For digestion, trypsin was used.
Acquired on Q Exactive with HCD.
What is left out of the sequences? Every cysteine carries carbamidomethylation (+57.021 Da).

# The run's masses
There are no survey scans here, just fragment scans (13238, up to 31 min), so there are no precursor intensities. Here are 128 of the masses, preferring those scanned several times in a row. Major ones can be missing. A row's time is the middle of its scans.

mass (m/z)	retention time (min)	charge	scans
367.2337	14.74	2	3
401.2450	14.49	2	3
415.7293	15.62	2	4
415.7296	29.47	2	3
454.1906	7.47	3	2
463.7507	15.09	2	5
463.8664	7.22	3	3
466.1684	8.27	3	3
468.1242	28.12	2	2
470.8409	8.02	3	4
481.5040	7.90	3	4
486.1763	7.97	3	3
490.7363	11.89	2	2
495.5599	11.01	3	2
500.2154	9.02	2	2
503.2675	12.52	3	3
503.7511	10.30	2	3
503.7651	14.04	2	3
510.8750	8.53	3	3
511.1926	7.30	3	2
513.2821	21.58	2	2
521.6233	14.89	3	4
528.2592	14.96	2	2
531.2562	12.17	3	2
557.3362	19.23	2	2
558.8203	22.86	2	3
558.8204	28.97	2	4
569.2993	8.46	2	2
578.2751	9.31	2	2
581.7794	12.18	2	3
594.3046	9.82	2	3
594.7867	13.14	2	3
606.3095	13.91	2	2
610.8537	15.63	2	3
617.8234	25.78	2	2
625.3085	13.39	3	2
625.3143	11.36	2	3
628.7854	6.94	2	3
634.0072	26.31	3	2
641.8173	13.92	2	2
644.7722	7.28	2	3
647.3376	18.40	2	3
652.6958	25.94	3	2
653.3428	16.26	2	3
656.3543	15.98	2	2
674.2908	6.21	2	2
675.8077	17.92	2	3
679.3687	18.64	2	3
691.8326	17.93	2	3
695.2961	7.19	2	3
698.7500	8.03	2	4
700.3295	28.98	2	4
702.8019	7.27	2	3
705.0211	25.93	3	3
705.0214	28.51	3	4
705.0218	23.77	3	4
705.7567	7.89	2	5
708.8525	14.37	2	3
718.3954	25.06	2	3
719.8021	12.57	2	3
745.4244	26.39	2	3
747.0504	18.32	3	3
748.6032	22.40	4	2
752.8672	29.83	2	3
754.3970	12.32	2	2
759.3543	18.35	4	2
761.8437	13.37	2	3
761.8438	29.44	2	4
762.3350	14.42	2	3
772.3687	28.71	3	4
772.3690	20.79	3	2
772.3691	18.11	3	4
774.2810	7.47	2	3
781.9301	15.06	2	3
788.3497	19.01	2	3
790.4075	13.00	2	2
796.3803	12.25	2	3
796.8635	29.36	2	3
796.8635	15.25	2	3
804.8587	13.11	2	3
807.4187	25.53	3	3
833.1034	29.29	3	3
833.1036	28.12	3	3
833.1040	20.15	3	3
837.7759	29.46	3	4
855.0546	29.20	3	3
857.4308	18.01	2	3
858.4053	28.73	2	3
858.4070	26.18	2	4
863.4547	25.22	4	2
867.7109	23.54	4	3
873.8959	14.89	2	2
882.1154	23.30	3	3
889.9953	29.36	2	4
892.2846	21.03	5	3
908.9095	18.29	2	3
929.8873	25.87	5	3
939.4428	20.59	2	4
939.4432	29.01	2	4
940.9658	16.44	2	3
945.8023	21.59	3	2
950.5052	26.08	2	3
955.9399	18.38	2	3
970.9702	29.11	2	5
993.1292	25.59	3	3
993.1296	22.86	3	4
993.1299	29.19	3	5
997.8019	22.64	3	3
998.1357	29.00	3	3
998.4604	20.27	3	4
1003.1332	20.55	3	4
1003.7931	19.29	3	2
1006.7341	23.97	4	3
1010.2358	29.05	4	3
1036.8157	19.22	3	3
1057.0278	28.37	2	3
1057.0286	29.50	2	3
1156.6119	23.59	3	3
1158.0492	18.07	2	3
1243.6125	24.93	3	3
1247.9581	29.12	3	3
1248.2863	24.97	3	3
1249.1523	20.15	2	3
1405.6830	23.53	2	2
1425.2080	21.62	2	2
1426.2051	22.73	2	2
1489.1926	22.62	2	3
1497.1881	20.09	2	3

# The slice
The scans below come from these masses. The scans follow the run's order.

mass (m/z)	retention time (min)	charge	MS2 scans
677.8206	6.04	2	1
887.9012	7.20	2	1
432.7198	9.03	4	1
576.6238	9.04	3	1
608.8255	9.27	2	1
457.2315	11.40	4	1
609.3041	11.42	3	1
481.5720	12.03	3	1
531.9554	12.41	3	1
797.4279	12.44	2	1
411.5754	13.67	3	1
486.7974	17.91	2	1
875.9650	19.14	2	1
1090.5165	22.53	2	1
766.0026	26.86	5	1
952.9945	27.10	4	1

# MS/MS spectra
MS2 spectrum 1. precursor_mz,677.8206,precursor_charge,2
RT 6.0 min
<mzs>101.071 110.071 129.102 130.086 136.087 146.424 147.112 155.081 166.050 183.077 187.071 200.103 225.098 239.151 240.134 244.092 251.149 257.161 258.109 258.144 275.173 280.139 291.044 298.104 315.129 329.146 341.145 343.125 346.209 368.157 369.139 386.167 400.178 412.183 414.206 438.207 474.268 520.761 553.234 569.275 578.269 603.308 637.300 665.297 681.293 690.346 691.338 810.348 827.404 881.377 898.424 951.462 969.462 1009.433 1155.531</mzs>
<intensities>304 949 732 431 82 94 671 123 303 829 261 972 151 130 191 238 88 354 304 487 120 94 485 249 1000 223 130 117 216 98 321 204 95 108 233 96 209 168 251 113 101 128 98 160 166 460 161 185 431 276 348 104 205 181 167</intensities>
Peak labels: y1+ 147.112; y2+ 275.173; y3+ 346.209; y4+ 474.268; y5+ 603.308; y6+ 690.346; y7+ 827.404; y7++ 414.206; y8+ 898.424; y9+ 969.462; y10++ 520.761; y11+ 1155.531; y11++ 578.269; b2+ 200.103; b3+ 315.129; b4+ 386.167; b7+ 665.297; b9+ 881.377; b10+ 1009.433; y1-H2O+ 129.102; y1-NH3+ 130.086; y2-H2O+ 257.161; y2-NH3+ 258.144; y9-H2O+ 951.462; y11-H2O++ 569.275; b2-NH3+ 183.077; b3-NH3+ 298.104; b4-H2O+ 368.157; b4-NH3+ 369.139; int(DA) 187.071; int(HS) 225.098; int(QD) 244.092; int(EQ) 258.109; int(AAH) 280.139; int(EQA) 329.146; imm. Q 101.071; imm. H 110.071
Ranked matches: {"AQDAAAHSEQAQK": 0.99}

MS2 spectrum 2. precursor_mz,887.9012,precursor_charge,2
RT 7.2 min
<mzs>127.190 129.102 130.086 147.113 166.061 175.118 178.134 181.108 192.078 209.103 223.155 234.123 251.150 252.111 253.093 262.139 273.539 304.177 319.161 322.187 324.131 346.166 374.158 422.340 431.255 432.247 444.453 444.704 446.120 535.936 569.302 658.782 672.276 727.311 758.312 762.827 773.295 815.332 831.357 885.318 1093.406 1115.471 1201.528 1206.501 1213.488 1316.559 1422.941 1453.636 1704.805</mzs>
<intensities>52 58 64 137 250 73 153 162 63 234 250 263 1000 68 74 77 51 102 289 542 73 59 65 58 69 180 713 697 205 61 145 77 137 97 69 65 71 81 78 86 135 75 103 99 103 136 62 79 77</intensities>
Peak labels: y1+ 147.113; y2+ 262.139; y3+ 319.161; y4+ 432.247; y5+ 569.302; y10+ 1201.528; y11+ 1316.559; y11++ 658.782; y12++ 727.311; y13++ 762.827; y14++ 831.357; b2+ 251.150; b3+ 322.187; b10+ 1206.501; b11++ 672.276; y1-H2O+ 129.102; y1-NH3+ 130.086; b3-H2O+ 304.177; a2+ 223.155; int(HA-CO) 181.108; int(HA) 209.103; int(HD) 253.093; int(AHD) 324.131
Ranked matches: {"LHAHDETNQCHIGDK": 0.99}

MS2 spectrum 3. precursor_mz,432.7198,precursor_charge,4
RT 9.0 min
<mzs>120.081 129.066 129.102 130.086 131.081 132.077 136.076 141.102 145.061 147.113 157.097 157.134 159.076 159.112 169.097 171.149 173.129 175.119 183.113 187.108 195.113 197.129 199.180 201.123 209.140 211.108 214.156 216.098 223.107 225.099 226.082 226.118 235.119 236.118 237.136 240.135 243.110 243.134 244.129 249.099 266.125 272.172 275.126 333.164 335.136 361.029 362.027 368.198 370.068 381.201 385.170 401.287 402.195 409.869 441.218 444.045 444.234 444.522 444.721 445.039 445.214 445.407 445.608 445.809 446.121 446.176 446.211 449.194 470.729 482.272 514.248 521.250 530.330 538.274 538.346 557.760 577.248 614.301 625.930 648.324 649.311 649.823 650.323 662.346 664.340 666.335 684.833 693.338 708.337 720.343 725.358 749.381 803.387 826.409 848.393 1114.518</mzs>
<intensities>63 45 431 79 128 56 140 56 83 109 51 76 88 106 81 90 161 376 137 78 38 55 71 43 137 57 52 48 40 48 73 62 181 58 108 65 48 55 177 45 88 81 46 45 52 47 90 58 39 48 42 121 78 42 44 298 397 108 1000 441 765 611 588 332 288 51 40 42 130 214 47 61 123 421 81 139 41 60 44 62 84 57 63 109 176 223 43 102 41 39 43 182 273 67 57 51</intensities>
Peak labels: y1+ 175.119; y3+ 441.218; y4+ 538.274; y5+ 666.335; y6+ 803.387; y6++ 402.195; y7++ 470.729; y8++ 514.248; y9+ 1114.518; y9++ 557.760; y10++ 614.301; y10+++ 409.869; y11++ 649.823; y12++ 693.338; b2+ 145.061; b3+ 244.129; y4-NH3+ 521.250; y5-H2O+ 648.324; y5-NH3+ 649.311; y12-NH3++ 684.833; b3-H2O+ 226.118; y11++ 13C 650.323
Ranked matches: {"SGVVSAISSHHQPHER": 0.99}

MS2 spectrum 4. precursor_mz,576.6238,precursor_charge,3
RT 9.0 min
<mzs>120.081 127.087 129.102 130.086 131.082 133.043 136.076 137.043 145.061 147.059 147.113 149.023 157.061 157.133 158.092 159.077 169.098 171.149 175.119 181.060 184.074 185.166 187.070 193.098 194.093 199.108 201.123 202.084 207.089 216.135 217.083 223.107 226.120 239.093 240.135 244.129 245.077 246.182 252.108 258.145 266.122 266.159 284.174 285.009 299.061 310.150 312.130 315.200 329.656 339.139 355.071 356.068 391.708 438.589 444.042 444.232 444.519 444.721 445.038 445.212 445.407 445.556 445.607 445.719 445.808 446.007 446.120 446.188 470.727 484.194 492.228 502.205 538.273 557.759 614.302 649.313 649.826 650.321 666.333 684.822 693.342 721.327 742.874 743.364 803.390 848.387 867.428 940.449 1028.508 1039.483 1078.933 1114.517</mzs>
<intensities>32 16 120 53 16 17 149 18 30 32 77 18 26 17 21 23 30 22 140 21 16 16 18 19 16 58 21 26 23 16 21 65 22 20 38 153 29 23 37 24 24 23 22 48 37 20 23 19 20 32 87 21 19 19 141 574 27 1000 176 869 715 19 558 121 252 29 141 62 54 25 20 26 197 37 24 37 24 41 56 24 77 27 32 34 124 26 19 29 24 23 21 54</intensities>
The same neutral mass as scan 3, in a different charge state and at about the same time. Recurring here: that scan's y5+, y6+, y7++, y9+, y9++, y10++, y11++ and y12++.
Peak labels: y1+ 175.119; y4+ 538.273; y5+ 666.333; y6+ 803.390; y7+ 940.449; y7++ 470.727; y9+ 1114.517; y9++ 557.759; y10++ 614.302; y11++ 649.826; y12++ 693.342; y13++ 742.874; b2+ 145.061; b3+ 244.129; y1-NH3+ 158.092; y5-NH3+ 649.313; y12-NH3++ 684.822; b3-H2O+ 226.120; a3+ 216.135
Ranked matches: {"SGVVSAISSHHQPHER": 0.90}

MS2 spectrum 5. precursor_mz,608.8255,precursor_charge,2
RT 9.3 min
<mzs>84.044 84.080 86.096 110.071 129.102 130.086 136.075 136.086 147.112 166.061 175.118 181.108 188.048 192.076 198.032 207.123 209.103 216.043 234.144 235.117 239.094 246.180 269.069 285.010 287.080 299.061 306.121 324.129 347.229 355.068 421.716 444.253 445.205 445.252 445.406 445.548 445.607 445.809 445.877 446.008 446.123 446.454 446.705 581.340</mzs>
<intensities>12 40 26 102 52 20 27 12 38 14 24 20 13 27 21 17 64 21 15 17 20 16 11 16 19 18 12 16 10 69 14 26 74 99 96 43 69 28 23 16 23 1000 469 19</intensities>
Peak labels: y1+ 147.112; y2+ 234.144; y3+ 347.229; y5+ 581.340; b2+ 209.103; b3+ 324.129; y1-H2O+ 129.102; y1-NH3+ 130.086; b3-H2O+ 306.121; a2+ 181.108; imm. Q-NH3 84.044; imm. K-NH3 84.080; imm. L/I 86.096; imm. H 110.071
Ranked matches: {"AHDALQPHISK": 0.70, "other": 0.30}

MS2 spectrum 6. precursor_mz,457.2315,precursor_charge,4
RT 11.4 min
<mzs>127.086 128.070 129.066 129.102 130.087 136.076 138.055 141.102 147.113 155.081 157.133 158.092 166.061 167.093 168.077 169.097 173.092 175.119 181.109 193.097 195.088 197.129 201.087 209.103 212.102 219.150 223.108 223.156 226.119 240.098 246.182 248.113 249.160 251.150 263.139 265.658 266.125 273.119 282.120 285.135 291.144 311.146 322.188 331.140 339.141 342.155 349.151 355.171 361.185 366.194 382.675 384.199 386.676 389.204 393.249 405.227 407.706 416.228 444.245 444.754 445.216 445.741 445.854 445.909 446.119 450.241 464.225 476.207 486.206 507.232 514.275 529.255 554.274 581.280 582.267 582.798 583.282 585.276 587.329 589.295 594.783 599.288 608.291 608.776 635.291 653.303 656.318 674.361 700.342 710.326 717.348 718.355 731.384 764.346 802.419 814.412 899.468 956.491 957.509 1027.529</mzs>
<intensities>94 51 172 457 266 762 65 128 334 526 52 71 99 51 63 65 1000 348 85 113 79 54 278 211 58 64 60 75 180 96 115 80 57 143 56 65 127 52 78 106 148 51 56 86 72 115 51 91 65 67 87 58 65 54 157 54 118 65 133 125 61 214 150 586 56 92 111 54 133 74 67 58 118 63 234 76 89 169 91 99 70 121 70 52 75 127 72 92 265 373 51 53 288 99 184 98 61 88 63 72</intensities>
Peak labels: y1+ 147.113; y2+ 246.182; y3+ 393.249; y3++ 197.129; y4++ 265.658; y5+ 587.329; y6+ 674.361; y7+ 731.384; y7++ 366.194; y8+ 802.419; y9+ 899.468; y9++ 450.241; y10+ 956.491; y11+ 1027.529; y11++ 514.275; y12++ 582.798; b2+ 201.087; b9++ 464.225; y1-H2O+ 129.102; y1-NH3+ 130.087; a2+ 173.092; int(AGP) 226.119; int(HAG) 266.125; int(AGSG) 273.119; int(SGH) 282.120; int(IHA) 322.188; int(GSGH) 339.141; int(GHF) 342.155; int(QGY) 349.151; int(HFV) 384.199; int(PAGSGH) 507.232; imm. Y 136.076
Ranked matches: {"AEQGYIHAGPAGSGHFVK": 0.99}

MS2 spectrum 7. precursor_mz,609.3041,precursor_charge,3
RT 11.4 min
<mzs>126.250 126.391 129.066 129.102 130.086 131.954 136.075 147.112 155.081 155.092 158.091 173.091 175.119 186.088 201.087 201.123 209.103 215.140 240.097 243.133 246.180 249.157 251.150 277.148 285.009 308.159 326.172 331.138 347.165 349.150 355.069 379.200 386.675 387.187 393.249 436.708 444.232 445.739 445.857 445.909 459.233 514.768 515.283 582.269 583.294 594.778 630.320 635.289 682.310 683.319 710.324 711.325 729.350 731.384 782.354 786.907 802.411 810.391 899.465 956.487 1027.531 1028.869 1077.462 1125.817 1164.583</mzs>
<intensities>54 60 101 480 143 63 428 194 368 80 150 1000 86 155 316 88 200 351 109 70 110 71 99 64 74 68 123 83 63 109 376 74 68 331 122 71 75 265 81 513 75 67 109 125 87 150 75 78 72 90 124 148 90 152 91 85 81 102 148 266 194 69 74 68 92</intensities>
The same neutral mass as scan 6, in a different charge state and at about the same time. Shared peaks include that scan's y1+, y2+, y3+, y7+, y8+, y9+, y10+ and y11+.
Peak labels: y1+ 147.112; y2+ 246.180; y3+ 393.249; y7+ 731.384; y8+ 802.411; y9+ 899.465; y10+ 956.487; y11+ 1027.531; y12+ 1164.583; b2+ 201.087; y1-H2O+ 129.102; y1-NH3+ 130.086; b7-NH3+ 782.354; a2+ 173.091; int(QGY) 349.150; imm. Y 136.075
Ranked matches: {"AEQGYIHAGPAGSGHFVK": 0.99}

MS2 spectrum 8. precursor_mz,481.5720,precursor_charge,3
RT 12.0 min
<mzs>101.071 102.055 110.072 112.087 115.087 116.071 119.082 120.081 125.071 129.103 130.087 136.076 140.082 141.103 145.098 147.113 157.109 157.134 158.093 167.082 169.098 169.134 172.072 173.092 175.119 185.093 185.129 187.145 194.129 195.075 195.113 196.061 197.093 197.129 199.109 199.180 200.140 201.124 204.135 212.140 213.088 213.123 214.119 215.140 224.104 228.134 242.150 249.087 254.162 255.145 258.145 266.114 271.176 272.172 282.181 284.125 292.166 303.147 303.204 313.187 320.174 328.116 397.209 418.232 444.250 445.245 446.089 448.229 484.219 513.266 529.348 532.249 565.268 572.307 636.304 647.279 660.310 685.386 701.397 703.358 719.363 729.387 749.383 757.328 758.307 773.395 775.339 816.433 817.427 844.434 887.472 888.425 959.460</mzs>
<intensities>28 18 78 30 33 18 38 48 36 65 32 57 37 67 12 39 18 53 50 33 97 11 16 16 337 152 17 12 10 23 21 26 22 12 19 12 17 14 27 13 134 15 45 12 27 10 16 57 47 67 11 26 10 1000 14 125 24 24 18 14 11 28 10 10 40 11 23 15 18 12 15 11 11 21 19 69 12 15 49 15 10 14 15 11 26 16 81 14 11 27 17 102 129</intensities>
Peak labels: y1+ 175.119; y2+ 272.172; b2+ 213.088; b3+ 284.125; b4+ 397.209; b7+ 844.434; y1-H2O+ 157.109; y1-NH3+ 158.093; y2-H2O+ 254.162; y2-NH3+ 255.145; y4-H2O+ 484.219; b2-H2O+ 195.075; b3-H2O+ 266.114; a2+ 185.093; a7+ 816.433; int(PA-CO) 141.103; int(AL-CO) 157.134; int(PA) 169.098; int(AL) 185.129; int(LQ) 242.150; int(PAL) 282.181; int(ALQ) 313.187; int(YR) 320.174; int(PDD) 328.116; int(QYR) 448.229; imm. Q 101.071; imm. R-NH3 112.087; imm. Y 136.076
Ranked matches: {"DPALQYRPDDPR": 0.98}

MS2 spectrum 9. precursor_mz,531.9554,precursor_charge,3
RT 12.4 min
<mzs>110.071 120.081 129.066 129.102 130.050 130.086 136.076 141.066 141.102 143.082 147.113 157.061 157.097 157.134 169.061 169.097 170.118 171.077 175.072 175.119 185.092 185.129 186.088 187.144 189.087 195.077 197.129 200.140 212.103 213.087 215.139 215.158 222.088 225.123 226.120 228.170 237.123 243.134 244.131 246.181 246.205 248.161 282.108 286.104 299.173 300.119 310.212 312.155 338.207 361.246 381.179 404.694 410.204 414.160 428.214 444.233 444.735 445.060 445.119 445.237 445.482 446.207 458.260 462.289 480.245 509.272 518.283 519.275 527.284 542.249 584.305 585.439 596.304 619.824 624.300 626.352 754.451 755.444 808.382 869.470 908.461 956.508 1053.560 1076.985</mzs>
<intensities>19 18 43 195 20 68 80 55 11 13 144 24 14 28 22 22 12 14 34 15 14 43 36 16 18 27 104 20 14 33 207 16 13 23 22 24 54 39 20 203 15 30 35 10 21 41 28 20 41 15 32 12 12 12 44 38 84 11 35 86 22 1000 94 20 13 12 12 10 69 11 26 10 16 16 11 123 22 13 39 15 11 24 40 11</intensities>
Peak labels: y1+ 147.113; y2+ 246.181; y4+ 458.260; y6+ 626.352; y7+ 754.451; y8+ 869.470; y9+ 956.508; y10+ 1053.560; y10++ 527.284; y11++ 584.305; y12++ 619.824; b2+ 243.134; y1-H2O+ 129.102; y1-NH3+ 130.086; y2-H2O+ 228.170; y10-H2O++ 518.283; b2-H2O+ 225.123; b3-H2O+ 338.207; a2+ 215.139; int(PSD-H2O) 282.108; int(IAN) 299.173; int(PSD) 300.119; int(PDV) 312.155; int(PAPD) 381.179; int(NPSD) 414.160; int(PSDK) 428.214; int(PAPDV) 480.245; int(PSDKPA) 596.304
Ranked matches: {"ELIANPSDKPAPDVK": 0.99}

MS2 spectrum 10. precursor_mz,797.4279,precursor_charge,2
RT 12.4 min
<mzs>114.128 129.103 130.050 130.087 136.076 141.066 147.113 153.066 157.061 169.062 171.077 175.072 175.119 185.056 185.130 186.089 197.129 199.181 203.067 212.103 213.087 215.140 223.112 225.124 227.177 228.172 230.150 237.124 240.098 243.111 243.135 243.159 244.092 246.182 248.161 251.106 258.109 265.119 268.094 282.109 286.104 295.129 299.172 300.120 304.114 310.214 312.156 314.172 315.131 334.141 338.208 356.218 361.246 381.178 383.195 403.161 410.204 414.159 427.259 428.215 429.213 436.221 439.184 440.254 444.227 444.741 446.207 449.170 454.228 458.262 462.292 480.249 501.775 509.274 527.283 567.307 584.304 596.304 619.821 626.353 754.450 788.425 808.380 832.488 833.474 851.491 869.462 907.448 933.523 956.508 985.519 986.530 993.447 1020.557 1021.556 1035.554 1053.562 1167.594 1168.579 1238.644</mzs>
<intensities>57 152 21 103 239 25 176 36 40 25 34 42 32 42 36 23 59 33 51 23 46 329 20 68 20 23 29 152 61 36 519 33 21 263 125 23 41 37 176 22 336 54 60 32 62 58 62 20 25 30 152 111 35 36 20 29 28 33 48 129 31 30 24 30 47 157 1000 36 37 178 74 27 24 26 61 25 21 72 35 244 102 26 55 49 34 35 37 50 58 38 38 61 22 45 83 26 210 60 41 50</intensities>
Same neutral mass as scan 9, at another charge and at about the same time. Shared peaks include scan 9's y4+, y6+, y7+, y9+, y10+, y10++, y11++ and y12++.
Peak labels: y1+ 147.113; y2+ 246.182; y4+ 458.262; y6+ 626.353; y7+ 754.450; y9+ 956.508; y10+ 1053.562; y10++ 527.283; y11+ 1167.594; y11++ 584.304; y12+ 1238.644; y12++ 619.821; b2+ 243.135; b3+ 356.218; b4+ 427.259; y1-H2O+ 129.103; y1-NH3+ 130.087; y2-H2O+ 228.172; y4-H2O+ 440.254; y10-H2O+ 1035.554; b2-H2O+ 225.124; b3-H2O+ 338.208; a2+ 215.140; p-H2O++ 788.425; int(PSD-H2O) 282.109; int(IAN) 299.172; int(PSD) 300.120; int(PDV) 312.156; int(PAPD) 381.178; int(APDV) 383.195; int(PSDK) 428.215; int(PAPDV) 480.249; int(PSDKPA) 596.304
Ranked matches: {"ELIANPSDKPAPDVK": 0.99}

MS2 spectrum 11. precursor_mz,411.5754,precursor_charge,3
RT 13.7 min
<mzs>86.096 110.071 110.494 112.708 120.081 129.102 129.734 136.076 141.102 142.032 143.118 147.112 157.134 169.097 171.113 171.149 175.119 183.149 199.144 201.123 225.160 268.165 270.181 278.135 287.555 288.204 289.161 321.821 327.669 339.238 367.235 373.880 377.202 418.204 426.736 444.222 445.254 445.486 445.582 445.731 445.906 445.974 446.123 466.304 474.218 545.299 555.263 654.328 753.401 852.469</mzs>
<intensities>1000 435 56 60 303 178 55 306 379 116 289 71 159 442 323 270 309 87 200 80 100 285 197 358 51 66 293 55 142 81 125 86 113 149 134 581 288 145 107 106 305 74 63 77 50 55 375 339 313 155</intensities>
Peak labels: y1+ 175.119; y2+ 289.161; y3+ 418.204; y4+ 555.263; y4++ 278.135; y5+ 654.328; y5++ 327.669; y6+ 753.401; y6++ 377.202; y7+ 852.469; y7++ 426.736; y10+++ 373.880; a2+ 183.149; int(PA-CO) 141.102; int(AV-CO) 143.118; int(PA) 169.097; int(AV) 171.113; int(VV-CO) 171.149; int(VV) 199.144; int(PAV) 268.165; int(AVV) 270.181; int(PAVV) 367.235; int(PAVVV) 466.304; imm. L/I 86.096; imm. H 110.071
Ranked matches: {"LPAVVVVHENR": 0.99}

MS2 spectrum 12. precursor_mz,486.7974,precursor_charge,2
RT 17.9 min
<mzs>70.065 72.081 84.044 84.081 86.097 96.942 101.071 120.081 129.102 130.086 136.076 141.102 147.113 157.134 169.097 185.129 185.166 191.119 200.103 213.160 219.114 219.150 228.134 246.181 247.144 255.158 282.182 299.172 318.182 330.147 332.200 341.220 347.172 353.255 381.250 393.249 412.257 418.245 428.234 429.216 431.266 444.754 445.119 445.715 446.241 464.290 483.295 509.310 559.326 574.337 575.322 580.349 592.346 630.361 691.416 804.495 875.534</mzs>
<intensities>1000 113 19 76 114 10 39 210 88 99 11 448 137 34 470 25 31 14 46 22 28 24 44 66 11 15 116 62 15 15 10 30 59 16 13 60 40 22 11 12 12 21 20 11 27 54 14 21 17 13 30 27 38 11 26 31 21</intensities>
Peak labels: no assignments
Ranked matches: no confident match

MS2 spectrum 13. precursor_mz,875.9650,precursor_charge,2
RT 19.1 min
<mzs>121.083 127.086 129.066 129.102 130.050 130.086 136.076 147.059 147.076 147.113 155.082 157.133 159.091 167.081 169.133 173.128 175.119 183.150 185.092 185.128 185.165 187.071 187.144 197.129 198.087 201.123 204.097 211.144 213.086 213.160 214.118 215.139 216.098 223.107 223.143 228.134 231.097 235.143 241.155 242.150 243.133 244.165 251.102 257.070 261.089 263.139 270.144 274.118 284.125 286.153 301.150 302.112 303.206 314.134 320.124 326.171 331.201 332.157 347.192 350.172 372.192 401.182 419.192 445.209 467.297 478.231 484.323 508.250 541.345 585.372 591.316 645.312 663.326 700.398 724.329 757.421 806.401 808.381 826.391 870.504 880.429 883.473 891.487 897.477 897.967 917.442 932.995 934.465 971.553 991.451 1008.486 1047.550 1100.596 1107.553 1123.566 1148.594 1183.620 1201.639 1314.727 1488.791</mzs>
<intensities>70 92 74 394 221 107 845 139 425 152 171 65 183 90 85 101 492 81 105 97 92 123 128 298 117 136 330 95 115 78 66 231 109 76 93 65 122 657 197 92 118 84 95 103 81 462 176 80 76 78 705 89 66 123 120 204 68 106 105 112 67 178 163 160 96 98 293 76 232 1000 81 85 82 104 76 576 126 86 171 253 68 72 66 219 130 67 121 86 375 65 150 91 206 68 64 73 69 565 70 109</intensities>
Peak labels: y1+ 175.119; y4+ 484.323; y5+ 585.372; y6+ 700.398; y7+ 757.421; y8+ 870.504; y9+ 971.553; y10+ 1100.596; y11+ 1201.639; y12+ 1314.727; y14+ 1488.791; b2+ 263.139; b3+ 350.172; y4-NH3+ 467.297; b3-H2O+ 332.157; b4-H2O+ 419.192; a2+ 235.143; int(DTP) 314.134; imm. Y 136.076
Ranked matches: {"VYSSITETIGDTPIVR": 0.99}

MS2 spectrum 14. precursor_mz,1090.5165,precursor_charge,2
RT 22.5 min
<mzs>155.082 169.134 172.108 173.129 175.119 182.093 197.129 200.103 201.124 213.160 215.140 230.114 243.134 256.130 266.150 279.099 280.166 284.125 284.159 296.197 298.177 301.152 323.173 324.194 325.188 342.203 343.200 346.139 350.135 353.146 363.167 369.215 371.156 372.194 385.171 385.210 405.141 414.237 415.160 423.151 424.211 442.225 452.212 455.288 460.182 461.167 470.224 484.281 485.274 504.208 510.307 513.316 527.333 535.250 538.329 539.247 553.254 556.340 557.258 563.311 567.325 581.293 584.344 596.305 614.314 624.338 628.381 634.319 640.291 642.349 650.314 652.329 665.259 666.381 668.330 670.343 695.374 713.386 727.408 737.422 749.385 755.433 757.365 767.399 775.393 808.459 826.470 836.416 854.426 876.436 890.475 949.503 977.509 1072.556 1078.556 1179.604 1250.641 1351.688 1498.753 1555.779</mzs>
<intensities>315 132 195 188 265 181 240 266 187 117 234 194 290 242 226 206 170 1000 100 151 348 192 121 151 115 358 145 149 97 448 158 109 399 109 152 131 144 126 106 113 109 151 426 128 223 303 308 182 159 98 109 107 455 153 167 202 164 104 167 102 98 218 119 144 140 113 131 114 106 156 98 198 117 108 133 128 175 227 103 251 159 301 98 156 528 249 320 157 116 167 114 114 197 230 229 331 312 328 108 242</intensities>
Peak labels: y1+ 175.119; y5+ 527.333; y6+ 628.381; y8+ 890.475; y9+ 977.509; y10+ 1078.556; y11+ 1179.604; y12+ 1250.641; y13+ 1351.688; y14+ 1498.753; y15+ 1555.779; b2+ 200.103; b3+ 363.167; y5-NH3+ 510.307; b2-H2O+ 182.093; b3-NH3+ 346.139; b4-H2O+ 460.182; b4-NH3+ 461.167; b6-NH3+ 665.259; a2+ 172.108; int(AYD) 350.135
Ranked matches: {"QAYDFGFTATTSDFTPAALR": 0.99}

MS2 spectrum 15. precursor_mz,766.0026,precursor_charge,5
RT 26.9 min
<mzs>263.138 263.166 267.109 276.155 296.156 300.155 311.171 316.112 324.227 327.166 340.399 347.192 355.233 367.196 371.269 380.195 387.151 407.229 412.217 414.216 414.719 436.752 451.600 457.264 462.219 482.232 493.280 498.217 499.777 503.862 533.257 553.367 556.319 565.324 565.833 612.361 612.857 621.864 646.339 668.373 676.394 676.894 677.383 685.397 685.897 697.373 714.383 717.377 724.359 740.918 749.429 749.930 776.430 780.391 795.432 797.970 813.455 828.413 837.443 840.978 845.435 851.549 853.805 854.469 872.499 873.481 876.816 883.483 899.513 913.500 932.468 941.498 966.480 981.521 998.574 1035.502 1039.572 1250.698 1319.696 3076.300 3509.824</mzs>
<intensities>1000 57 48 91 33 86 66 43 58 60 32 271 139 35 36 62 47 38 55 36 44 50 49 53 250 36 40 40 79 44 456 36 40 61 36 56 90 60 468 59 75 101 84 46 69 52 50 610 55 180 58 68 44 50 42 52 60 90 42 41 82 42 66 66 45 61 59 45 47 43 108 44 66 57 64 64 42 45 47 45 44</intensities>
Peak labels: y2+ 276.155; y3+ 347.192; y4+ 462.219; y5+ 533.257; y6+ 646.339; y7+ 717.377; y8+ 845.435; y9+ 932.468; b6+ 668.373; b12++ 685.397; b13++ 749.429; y8-NH3+ 828.413; y8-H2O++ 414.216; b9-NH3++ 499.777; b10-NH3++ 556.319; b11-H2O++ 612.361; b11-NH3++ 612.857; b12-H2O++ 676.394; b13-NH3++ 740.918; b15-NH3++ 840.978; int(EH) 267.109; int(LAD) 300.155; int(PVN) 311.171; int(DAE) 316.112; int(LLQ) 355.233; int(LEH) 380.195; int(ADAE) 387.151; int(PVNT) 412.217; int(LLEH) 493.280; b12-H2O++ 13C 676.894; b12++ 13C 685.897; b13++ 13C 749.930
Ranked matches: {"QKPVNTPLHLLQQLSGSLLEHLESACSQALADAEK": 0.90}

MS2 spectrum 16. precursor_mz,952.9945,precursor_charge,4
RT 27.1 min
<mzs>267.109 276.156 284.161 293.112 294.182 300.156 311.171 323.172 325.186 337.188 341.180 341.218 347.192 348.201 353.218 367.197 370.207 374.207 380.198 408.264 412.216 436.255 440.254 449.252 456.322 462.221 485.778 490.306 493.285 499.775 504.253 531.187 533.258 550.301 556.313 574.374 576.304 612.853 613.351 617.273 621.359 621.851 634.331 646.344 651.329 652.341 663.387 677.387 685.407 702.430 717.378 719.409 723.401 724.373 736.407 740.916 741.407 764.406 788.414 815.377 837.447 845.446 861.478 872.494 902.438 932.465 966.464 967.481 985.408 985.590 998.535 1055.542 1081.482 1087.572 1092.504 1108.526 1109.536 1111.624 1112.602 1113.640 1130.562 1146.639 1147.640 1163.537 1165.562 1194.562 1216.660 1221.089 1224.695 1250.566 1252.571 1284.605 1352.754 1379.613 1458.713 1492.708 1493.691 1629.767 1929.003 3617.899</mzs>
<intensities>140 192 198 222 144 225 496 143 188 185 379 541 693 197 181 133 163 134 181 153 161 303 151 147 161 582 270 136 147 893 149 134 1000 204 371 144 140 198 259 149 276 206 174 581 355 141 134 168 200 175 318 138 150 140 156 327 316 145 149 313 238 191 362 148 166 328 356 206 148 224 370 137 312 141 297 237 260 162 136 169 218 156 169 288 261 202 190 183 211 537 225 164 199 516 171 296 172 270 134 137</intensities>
Against scan 15, this peptide measures about 17.03 Da lighter. Shared peaks include that scan's y2+, y3+, y4+, y5+, y6+, y7+, y8+ and y9+. Moved by the same mass, divided by the ion's charge: that scan's b13++ to 740.916.
Peak labels: y2+ 276.156; y3+ 347.192; y4+ 462.221; y5+ 533.258; y6+ 646.344; y7+ 717.378; y8+ 845.446; y9+ 932.465; y10+ 1092.504; y11+ 1163.537; y12+ 1250.566; y13+ 1379.613; y14+ 1492.708; y15+ 1629.767; y15++ 815.377; y21++ 1108.526; b3+ 337.188; b4+ 436.255; b5+ 550.301; b8+ 861.478; b9+ 998.535; b9++ 499.775; b10+ 1111.624; b10++ 556.313; b11+ 1224.695; b11++ 612.853; b12+ 1352.754; b13++ 740.916; y12-NH3++ 617.273; y24-NH3++ 1284.605; b6-NH3+ 634.331; a4+ 408.264; int(EH) 267.109; int(LAD) 300.156; int(PVN) 311.171; int(PLH) 348.201; int(LQQ) 370.207; int(PVNT) 412.216; int(TPLH) 449.252; int(PLHLL) 574.374; int(PLHLLQ) 702.430; b11++ 13C 613.351
Ranked matches: {"[-17.0265]-QKPVNTPLHLLQQLSGSLLEHLESACSQALADAEK": 0.99}

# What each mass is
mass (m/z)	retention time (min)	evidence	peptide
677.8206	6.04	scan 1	AQDAAAHSEQAQK
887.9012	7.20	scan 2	LHAHDETNQCHIGDK
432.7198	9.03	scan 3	SGVVSAISSHHQPHER
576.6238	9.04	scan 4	SGVVSAISSHHQPHER
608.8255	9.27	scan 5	AHDALQPHISK (uncertain)
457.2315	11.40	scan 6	AEQGYIHAGPAGSGHFVK
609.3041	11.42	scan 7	AEQGYIHAGPAGSGHFVK
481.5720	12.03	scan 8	DPALQYRPDDPR
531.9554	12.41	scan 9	ELIANPSDKPAPDVK
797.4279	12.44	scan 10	ELIANPSDKPAPDVK
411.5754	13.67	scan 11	LPAVVVVHENR
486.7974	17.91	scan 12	unlabelled
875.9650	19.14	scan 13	VYSSITETIGDTPIVR
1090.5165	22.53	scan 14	QAYDFGFTATTSDFTPAALR
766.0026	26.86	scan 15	QKPVNTPLHLLQQLSGSLLEHLESACSQALADAEK
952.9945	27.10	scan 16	[-17.0265]-QKPVNTPLHLLQQLSGSLLEHLESACSQALADAEK